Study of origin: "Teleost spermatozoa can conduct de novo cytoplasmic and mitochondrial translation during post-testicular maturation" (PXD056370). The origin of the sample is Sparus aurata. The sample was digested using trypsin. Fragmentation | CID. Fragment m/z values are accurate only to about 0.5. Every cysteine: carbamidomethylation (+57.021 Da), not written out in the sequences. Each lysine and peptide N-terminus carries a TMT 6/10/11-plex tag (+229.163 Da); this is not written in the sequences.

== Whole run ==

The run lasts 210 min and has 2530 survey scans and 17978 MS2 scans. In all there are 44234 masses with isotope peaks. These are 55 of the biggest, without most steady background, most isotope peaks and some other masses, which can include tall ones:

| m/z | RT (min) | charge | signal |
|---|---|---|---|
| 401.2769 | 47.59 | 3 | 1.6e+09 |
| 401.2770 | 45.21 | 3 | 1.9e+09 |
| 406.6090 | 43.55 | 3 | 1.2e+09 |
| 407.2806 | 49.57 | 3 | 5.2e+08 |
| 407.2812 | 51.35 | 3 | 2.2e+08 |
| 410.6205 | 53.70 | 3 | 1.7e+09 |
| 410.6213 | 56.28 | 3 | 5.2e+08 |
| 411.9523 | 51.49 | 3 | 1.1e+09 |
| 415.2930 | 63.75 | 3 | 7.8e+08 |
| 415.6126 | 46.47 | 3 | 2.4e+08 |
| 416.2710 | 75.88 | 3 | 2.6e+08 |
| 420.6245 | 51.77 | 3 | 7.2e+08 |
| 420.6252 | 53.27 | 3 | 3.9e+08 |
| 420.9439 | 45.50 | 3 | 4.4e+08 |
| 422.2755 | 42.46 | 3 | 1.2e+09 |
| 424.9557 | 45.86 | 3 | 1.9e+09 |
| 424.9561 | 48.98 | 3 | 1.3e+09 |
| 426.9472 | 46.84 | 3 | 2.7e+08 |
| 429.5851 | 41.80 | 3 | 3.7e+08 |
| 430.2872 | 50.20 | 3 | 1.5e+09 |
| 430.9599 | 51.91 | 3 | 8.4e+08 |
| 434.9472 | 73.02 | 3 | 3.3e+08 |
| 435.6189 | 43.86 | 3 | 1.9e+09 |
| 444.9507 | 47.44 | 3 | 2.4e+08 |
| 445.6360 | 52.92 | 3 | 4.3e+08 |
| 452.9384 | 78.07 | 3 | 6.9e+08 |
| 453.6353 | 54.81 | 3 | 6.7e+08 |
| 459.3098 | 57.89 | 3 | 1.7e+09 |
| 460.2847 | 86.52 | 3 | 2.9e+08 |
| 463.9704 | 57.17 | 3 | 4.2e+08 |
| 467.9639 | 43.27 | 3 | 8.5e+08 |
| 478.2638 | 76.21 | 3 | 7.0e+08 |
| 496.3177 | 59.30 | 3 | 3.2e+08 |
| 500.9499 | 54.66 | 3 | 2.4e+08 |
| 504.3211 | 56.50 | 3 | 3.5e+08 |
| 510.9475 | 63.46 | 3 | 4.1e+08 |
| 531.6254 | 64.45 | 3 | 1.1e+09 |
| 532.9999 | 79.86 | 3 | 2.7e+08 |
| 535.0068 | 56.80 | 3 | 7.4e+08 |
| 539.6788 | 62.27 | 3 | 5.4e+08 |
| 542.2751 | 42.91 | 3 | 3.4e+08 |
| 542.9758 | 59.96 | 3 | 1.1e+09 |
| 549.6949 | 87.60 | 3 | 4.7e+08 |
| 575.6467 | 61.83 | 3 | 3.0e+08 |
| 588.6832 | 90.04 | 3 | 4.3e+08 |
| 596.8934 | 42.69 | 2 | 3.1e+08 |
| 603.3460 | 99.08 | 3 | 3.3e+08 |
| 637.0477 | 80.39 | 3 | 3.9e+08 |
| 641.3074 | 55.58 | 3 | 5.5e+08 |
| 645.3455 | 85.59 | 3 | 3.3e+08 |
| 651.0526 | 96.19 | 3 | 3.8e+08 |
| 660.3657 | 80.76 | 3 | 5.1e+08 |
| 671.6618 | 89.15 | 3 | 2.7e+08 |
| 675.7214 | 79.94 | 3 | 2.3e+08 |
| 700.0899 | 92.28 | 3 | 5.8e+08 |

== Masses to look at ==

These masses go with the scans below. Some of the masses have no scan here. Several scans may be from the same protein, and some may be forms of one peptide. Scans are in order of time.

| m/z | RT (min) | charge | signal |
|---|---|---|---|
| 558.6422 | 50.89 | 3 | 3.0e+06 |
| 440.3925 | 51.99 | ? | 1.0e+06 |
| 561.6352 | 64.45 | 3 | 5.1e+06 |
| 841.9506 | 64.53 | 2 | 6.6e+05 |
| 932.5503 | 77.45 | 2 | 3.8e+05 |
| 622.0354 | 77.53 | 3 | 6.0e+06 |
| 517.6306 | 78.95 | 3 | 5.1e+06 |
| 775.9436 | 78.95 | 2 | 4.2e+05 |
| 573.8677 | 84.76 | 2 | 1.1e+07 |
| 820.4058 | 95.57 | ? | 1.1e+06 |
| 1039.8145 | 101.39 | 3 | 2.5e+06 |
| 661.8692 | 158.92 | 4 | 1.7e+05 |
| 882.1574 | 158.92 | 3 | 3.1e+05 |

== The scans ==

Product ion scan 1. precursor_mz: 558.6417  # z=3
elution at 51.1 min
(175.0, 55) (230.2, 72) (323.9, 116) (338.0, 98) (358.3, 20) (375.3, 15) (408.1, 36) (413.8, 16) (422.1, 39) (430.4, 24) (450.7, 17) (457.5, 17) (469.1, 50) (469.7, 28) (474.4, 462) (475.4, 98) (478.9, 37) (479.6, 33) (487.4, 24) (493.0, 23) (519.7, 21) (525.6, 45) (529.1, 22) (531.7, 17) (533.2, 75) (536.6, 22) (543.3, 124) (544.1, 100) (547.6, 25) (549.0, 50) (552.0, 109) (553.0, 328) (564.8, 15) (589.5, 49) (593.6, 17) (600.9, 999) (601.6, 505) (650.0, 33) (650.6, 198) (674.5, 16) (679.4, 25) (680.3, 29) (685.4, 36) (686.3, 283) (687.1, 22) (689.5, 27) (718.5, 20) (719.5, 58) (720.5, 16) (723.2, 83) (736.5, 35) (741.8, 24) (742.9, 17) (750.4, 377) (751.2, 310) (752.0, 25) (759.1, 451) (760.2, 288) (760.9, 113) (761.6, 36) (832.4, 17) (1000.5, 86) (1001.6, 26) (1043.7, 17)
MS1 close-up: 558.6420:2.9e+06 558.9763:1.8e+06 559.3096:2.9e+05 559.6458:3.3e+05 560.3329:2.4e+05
Suggested sequence: SKPANEDVAER
How sure: near certain, 99%
Source protein: Dynein regulatory complex subunit 7 (ccdc135, A0A671YPR0)
Fragment ions: 175.0 y1, 338.0 b2^2, 474.4 y4, 475.4 y4 13C, 478.9 b5^2, 543.3 b6^2, 553.0 p-H2O^3, 589.5 y5, 600.9 b7^2, 650.6 b8^2, 679.4 y10^2, 686.3 b9^2, 718.5 y6, 750.4 b10^2, 832.4 y7, 1000.5 y9, 1001.6 y9 13C

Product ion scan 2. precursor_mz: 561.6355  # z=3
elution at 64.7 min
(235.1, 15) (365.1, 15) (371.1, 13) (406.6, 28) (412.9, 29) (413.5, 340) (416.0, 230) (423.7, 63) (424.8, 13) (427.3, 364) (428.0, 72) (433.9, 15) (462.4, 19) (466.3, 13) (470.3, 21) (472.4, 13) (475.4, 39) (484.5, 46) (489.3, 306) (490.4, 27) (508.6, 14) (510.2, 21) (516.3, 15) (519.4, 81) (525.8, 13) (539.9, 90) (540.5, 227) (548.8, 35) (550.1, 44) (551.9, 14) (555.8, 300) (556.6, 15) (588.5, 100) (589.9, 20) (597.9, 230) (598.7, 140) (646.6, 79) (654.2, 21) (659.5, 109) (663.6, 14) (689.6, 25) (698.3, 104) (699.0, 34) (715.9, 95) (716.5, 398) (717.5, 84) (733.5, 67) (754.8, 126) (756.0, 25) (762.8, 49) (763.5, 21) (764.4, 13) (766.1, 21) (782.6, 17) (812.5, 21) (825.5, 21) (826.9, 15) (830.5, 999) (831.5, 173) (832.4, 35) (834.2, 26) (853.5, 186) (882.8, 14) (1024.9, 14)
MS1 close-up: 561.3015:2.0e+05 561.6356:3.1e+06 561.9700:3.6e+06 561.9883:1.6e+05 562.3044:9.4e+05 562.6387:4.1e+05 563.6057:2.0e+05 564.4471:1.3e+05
Suggested sequence: GSDVAGHPSSSLALR
How sure: near certain, 99%
Source protein: Myeloid leukemia factor 1 (MLF1, A0A671WHC9)
Fragment ions: 416.0 y8^2, 427.3 b7^2, 484.5 y9^2, 489.3 b3, 490.4 b3 13C, 519.4 b9^2, 555.8 p-H2O^3, 588.5 b4, 659.5 b5, 698.3 b13^2 or b6-H2O, 716.5 b6, 717.5 b6 13C, 733.5 y7, 754.8 b14^2, 812.5 y8-H2O, 830.5 y8, 831.5 y8 13C, 853.5 b7

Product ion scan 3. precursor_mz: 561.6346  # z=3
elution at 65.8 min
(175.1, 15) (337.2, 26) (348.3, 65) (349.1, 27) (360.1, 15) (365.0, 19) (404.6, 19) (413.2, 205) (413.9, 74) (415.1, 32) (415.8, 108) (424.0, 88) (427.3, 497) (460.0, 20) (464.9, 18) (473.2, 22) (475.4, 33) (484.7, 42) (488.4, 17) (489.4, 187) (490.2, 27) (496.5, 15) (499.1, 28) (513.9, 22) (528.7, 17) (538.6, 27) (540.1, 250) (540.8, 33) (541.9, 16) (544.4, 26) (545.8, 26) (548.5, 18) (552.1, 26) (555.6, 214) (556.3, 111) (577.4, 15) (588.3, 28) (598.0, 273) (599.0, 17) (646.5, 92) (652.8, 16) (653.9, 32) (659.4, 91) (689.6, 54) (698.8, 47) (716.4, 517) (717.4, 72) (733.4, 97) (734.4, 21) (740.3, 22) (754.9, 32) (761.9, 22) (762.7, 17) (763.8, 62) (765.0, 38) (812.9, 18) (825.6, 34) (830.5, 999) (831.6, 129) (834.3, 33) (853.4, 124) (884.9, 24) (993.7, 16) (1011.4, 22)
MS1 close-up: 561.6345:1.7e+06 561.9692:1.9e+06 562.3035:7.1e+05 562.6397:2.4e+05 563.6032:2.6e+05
Same precursor as scan 2. Shared peaks include that scan's b5, b6, b7, b7^2, b14^2, y7, y8 and y8^2.
Suggested sequence: GSDVAGHPSSSLALR
How sure: near certain, 99%
Source protein: Myeloid leukemia factor 1 (MLF1, A0A671WHC9)
Fragment ions: 415.8 y8^2, 427.3 b7^2, 489.4 b3, 490.2 b3 13C, 555.6 p-H2O^3, 588.3 b4, 598.0 y12^2, 646.5 y6, 659.4 b5, 716.4 b6, 717.4 b6 13C, 733.4 y7, 734.4 y7 13C, 754.9 b14^2, 830.5 y8, 831.6 y8 13C, 853.4 b7

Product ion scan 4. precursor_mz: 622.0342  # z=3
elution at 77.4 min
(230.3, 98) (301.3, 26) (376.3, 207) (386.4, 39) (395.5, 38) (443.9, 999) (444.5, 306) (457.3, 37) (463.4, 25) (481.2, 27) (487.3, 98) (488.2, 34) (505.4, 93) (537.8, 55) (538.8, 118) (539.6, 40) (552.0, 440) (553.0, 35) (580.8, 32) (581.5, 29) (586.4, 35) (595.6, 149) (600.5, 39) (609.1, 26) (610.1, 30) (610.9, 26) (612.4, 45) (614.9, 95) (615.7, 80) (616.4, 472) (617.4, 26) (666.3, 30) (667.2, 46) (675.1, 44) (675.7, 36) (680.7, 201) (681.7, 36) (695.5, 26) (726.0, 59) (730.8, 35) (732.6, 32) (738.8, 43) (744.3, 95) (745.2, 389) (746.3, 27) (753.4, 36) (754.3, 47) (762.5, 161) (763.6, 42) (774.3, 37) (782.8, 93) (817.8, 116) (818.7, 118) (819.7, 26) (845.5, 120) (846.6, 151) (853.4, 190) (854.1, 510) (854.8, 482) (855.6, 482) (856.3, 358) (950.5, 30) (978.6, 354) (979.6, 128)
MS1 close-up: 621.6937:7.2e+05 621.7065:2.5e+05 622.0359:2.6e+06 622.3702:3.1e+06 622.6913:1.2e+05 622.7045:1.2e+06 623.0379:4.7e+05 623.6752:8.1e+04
Suggested sequence: ALKDSESGLEK
How sure: near certain, 99%
Source protein: Myeloid leukemia factor 1 (MLF1, A0A671WHC9)
Fragment ions: 301.3 b1, 376.3 y1, 443.9 b4^2, 487.3 b5^2 or y2-H2O, 505.4 y2, 552.0 b6^2, 595.6 b7^2, 614.9 b8-H2O^2, 616.4 p-H2O^3, 680.7 b9^2, 726.0 y9^2, 745.2 b10^2, 762.5 y5, 763.6 y5 13C, 782.8 y10^2, 978.6 y7, 979.6 y7 13C

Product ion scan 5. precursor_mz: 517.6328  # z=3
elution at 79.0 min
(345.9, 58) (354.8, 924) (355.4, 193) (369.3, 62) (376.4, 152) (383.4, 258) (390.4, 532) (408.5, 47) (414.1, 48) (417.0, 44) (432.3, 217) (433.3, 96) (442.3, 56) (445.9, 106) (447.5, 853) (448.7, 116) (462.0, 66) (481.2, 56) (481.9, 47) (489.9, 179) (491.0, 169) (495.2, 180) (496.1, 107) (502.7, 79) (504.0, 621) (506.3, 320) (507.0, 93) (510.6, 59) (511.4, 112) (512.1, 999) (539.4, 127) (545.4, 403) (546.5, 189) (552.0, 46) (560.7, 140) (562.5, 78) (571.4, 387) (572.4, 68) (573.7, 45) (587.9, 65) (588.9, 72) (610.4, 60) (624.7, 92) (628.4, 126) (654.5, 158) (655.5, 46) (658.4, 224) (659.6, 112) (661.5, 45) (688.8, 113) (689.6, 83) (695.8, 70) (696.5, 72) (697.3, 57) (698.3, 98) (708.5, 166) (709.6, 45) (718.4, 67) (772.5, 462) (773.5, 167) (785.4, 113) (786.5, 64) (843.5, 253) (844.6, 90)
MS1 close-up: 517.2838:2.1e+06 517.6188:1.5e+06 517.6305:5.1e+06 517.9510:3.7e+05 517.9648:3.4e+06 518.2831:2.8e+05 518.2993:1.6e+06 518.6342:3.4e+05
Suggested sequence: LVEHANLIQER
How sure: near certain, 99%
Source protein: Dynein regulatory complex subunit 7 (ccdc135, A0A671YPR0)
Fragment ions: 354.8 b4^2, 390.4 b5^2, 432.3 y3, 442.3 b2, 447.5 b6^2, 504.0 b7^2, 512.1 p-H2O^3, 545.4 y4, 546.5 y4 13C, 560.7 b8^2, 571.4 b3, 572.4 b3 13C, 624.7 b9^2, 658.4 y5, 659.6 y5 13C, 708.5 b4, 709.6 b4 13C, 772.5 y6, 773.5 y6 13C, 843.5 y7, 844.6 y7 13C

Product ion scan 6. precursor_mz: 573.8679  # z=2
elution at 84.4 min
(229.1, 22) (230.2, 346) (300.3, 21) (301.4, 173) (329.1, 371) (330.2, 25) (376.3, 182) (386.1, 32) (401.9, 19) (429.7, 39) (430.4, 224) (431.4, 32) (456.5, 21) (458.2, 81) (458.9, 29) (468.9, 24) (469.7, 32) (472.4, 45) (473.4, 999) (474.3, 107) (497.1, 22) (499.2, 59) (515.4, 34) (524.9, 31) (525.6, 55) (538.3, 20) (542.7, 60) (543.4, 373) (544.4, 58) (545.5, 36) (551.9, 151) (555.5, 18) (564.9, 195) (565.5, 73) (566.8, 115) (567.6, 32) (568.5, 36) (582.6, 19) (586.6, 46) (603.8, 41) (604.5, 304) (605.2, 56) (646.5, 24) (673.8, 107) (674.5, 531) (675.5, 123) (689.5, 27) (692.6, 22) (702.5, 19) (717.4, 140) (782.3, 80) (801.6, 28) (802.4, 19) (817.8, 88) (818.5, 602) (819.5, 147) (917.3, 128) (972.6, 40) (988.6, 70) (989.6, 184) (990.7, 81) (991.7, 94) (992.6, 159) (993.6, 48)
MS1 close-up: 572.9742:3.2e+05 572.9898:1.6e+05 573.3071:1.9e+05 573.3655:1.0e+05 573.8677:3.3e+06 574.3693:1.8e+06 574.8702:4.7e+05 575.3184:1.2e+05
Suggested sequence: VGRFLGLR
How sure: likely, 80%
Source protein: Acidic mammalian chitinase-like (LOC115583589, A0A671V9A7), if the peptide is right
Fragment ions: 301.4 a1, 329.1 b1, 386.1 b2, 430.4 b6^2, 458.2 y4, 564.9 p-H2O^2, 689.5 b4, 818.5 y7, 819.5 y7 13C, 972.6 b7

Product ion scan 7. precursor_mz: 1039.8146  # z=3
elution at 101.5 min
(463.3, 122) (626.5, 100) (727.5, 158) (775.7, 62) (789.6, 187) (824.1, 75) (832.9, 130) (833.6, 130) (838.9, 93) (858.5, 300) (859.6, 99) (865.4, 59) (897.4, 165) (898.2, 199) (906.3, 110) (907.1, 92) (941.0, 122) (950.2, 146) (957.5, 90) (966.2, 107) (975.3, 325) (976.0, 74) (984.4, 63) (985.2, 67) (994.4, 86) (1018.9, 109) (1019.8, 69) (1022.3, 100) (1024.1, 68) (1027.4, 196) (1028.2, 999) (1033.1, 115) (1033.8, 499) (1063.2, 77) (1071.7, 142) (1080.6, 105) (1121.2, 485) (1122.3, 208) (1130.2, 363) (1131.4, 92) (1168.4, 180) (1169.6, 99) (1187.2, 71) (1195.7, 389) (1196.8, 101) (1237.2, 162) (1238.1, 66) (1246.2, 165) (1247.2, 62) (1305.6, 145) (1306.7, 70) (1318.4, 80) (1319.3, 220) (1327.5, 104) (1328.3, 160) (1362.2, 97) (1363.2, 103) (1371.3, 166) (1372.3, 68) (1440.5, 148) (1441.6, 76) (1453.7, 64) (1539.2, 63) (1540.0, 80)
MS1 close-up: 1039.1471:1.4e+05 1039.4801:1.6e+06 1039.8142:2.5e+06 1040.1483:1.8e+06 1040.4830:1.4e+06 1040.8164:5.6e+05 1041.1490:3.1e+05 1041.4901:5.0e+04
Suggested sequence: NFENMSTDSNAHSFSSSSVMTYSK picked at isotope +1
How sure: near certain, 98%
Source protein: Myeloid leukemia factor 1 (MLF1, A0A671WHC9)
Fragment ions: 463.3 y2, 626.5 y3, 727.5 y4, 789.6 b12^2, 832.9 b13^2, 838.9 y13^2, 858.5 y5, 859.6 y5 13C, 865.4 b5, 897.4 b14-H2O^2, 906.3 b14^2, 941.0 b15-H2O^2, 950.2 b15^2, 957.5 y6, 975.3 y16^2, 984.4 b16-H2O^2, 1027.4 y7-NH3, 1028.2 b17-H2O^2, 1033.8 p-H2O^3, 1080.6 b18^2, 1121.2 b19-H2O^2, 1130.2 b19^2, 1131.4 y8, 1168.4 b8, 1169.6 b8 13C, 1195.7 b20^2, 1237.2 b21-H2O^2, 1246.2 b21^2, 1305.6 y10, 1306.7 y10 13C, 1327.5 b22^2, 1362.2 b23-H2O^2, 1371.3 b23^2, 1440.5 b11, 1441.6 b11 13C

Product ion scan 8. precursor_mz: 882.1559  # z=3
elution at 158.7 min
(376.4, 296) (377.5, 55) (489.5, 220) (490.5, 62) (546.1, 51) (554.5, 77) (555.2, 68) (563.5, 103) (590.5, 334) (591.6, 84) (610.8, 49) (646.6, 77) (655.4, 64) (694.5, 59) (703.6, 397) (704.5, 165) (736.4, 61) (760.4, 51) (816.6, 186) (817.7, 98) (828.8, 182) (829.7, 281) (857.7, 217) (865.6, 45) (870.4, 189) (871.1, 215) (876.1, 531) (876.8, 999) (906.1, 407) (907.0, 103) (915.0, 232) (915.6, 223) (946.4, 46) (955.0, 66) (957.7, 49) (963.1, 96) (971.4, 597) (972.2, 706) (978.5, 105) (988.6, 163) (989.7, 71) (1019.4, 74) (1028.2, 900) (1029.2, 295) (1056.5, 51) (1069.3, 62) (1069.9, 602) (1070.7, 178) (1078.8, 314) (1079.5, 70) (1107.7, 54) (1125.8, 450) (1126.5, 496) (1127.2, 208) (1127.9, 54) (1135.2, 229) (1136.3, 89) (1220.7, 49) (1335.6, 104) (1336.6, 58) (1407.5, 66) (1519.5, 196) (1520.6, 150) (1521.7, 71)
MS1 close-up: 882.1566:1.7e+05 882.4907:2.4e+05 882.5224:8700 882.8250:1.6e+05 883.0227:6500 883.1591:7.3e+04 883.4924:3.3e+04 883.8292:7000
Suggested sequence: YNNDLELEDAIHTAILTLK
How sure: near certain, 99%
Source protein: Proteasome subunit alpha type-2 (PSMA2, A0A671W6H0)
Fragment ions: 376.4 y1, 377.5 y1 13C, 489.5 y2, 490.5 y2 13C, 563.5 y8^2, 590.5 y3, 591.6 y3 13C, 646.6 y10-H2O^2, 655.4 y10^2, 703.6 y4, 704.5 y4 13C, 736.4 b4, 760.4 b11^2, 816.6 y5, 817.7 y5 13C, 828.8 b12^2, 876.1 p-H2O^3, 906.1 b14-H2O^2, 915.0 b14^2, 971.4 b15^2, 978.5 b6, 1028.2 b16^2, 1069.9 y17^2, 1078.8 b17^2, 1107.7 y8-H2O, 1125.8 y8, 1135.2 b18^2, 1220.7 b8, 1335.6 b9, 1336.6 b9 13C

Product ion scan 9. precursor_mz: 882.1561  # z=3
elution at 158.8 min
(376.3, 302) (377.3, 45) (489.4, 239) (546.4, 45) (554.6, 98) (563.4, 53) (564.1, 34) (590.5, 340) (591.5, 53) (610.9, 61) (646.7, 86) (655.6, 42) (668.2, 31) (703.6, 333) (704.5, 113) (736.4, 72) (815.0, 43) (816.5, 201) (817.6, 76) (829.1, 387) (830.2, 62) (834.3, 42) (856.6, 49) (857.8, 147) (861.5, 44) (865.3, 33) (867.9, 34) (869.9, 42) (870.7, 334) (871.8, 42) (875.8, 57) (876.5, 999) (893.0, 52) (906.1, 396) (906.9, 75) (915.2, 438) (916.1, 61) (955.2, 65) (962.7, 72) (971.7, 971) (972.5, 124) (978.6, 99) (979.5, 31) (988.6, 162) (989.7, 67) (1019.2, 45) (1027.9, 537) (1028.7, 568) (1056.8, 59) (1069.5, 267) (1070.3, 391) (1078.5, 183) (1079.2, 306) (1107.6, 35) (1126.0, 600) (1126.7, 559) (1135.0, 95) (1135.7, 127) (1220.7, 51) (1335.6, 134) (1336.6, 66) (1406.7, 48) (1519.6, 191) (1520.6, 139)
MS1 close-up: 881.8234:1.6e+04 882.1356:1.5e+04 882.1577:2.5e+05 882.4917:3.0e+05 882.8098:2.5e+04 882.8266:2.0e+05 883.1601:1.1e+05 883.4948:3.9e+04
Same precursor as scan 8 and at about the same time. Recurring here: that scan's b18^2, y1, y2, y3, y4, y5, y8^2 and y10^2.
Suggested sequence: YNNDLELEDAIHTAILTLK
How sure: near certain, 99%
Source protein: Proteasome subunit alpha type-2 (PSMA2, A0A671W6H0)
Fragment ions: 376.3 y1, 377.3 y1 13C, 489.4 y2, 563.4 y8^2, 590.5 y3, 591.5 y3 13C, 646.7 y10-H2O^2, 655.6 y10^2, 703.6 y4, 704.5 y4 13C, 736.4 b4, 816.5 y5, 817.6 y5 13C, 829.1 b12^2, 876.5 p-H2O^3, 906.1 b14-H2O^2, 915.2 b14^2, 955.2 y15^2, 971.7 b15^2, 978.6 b6, 979.5 b6 13C, 988.6 y7, 989.7 y7 13C, 1027.9 b16^2, 1069.5 y17^2 or b17-H2O^2, 1078.5 b17^2, 1135.0 b18^2, 1335.6 b9, 1336.6 b9 13C, 1406.7 b10, 1519.6 b11, 1520.6 b11 13C

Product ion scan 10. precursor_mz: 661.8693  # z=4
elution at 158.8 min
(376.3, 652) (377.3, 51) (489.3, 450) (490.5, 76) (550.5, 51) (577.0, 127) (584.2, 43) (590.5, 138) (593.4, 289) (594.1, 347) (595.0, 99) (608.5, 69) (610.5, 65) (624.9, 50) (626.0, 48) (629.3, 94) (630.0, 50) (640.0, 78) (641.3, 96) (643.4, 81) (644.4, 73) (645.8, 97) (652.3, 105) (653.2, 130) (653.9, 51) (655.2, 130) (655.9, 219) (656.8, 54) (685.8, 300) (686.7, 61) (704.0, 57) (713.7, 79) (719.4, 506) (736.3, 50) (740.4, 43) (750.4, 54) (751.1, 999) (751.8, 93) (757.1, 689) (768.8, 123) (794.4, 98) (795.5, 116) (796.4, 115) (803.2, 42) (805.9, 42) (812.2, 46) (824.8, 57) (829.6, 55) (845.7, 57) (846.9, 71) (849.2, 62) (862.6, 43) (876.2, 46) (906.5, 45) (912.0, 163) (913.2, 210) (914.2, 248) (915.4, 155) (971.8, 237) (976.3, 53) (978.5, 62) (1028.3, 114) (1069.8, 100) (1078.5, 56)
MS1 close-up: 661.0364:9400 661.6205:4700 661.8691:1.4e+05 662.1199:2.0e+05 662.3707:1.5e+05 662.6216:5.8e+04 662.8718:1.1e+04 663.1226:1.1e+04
The same neutral mass as scan 9, at another charge and at about the same time. Shared peaks include that scan's b4, b6, b16^2, b17^2, y1, y2, y3 and y10^2.
Suggested sequence: YNNDLELEDAIHTAILTLK
How sure: near certain, 99%
Source protein: Proteasome subunit alpha type-2 (PSMA2, A0A671W6H0)
Fragment ions: 376.3 y1, 377.3 y1 13C, 489.3 y2, 590.5 y3, 593.4 a3, 655.9 y10^2, 736.3 b4, 971.8 b15^2 or y7-NH3, 978.5 b6, 1028.3 b16^2, 1069.8 y17^2 or b17-H2O^2, 1078.5 b17^2

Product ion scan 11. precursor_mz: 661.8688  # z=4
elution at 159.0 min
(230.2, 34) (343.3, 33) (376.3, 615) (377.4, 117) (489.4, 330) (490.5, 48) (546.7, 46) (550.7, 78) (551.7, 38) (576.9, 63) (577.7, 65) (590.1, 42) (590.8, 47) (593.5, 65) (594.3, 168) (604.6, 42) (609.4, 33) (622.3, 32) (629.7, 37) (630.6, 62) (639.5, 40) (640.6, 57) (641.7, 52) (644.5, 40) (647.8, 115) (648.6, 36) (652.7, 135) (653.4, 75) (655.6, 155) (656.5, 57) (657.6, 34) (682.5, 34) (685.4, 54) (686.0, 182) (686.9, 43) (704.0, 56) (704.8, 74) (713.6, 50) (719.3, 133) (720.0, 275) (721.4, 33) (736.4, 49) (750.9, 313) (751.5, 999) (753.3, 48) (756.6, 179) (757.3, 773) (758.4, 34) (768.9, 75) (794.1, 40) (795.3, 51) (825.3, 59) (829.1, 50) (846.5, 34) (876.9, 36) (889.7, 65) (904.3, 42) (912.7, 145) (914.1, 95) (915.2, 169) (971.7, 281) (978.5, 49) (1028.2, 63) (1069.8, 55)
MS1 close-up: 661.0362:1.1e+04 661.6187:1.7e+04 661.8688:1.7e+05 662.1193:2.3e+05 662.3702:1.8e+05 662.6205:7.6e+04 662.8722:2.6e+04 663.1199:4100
Same neutral mass as scan 8, at another charge and at about the same time. Shared peaks include that scan's b4, b6, b12^2, b14^2, b16^2, y1, y2 and y10^2.
Suggested sequence: YNNDLELEDAIHTAILTLK
How sure: near certain, 99%
Source protein: Proteasome subunit alpha type-2 (PSMA2, A0A671W6H0)
Fragment ions: 376.3 y1, 377.4 y1 13C, 489.4 y2, 490.5 y2 13C, 655.6 y10^2, 719.3 b4-NH3, 736.4 b4, 751.5 y18^3 or b11-H2O^2, 829.1 b12^2, 915.2 b14^2, 971.7 b15^2 or y7-NH3, 978.5 b6, 1028.2 b16^2

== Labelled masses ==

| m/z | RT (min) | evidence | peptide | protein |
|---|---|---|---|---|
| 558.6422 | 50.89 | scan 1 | SKPANEDVAER | ccdc135 |
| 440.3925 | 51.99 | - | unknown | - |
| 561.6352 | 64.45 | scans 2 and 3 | GSDVAGHPSSSLALR | MLF1 |
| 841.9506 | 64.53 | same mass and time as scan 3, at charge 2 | GSDVAGHPSSSLALR | MLF1 |
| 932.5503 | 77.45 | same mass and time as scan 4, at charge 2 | ALKDSESGLEK | MLF1 |
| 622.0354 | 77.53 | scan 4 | ALKDSESGLEK | MLF1 |
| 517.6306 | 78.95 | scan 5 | LVEHANLIQER | ccdc135 |
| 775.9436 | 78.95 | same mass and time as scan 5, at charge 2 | LVEHANLIQER | ccdc135 |
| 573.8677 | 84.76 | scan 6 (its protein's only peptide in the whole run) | VGRFLGLR (uncertain) | Acidic mammalian chitinase-like (A0A671V9A7), if the peptide is right (rests on one peptide) |
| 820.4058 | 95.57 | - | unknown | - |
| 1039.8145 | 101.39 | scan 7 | NFENMSTDSNAHSFSSSSVMTYSK picked at isotope +1 | MLF1 |
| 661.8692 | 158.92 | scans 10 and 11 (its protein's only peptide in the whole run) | YNNDLELEDAIHTAILTLK | PSMA2 (rests on one peptide) |
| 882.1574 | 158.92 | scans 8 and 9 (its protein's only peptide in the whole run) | YNNDLELEDAIHTAILTLK | PSMA2 (rests on one peptide) |

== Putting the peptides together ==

- Scans 1 and 5: 2 peptides of Dynein regulatory complex subunit 7 (ccdc135, A0A671YPR0). These scans cover residues 559-569 and 729-739 of its 817 residues.
- Scans 2, 3, 4 and 7: 3 peptides of Myeloid leukemia factor 1 (MLF1, A0A671WHC9). These scans cover residues 53-67, 113-136 and 164-174 of its 276 residues.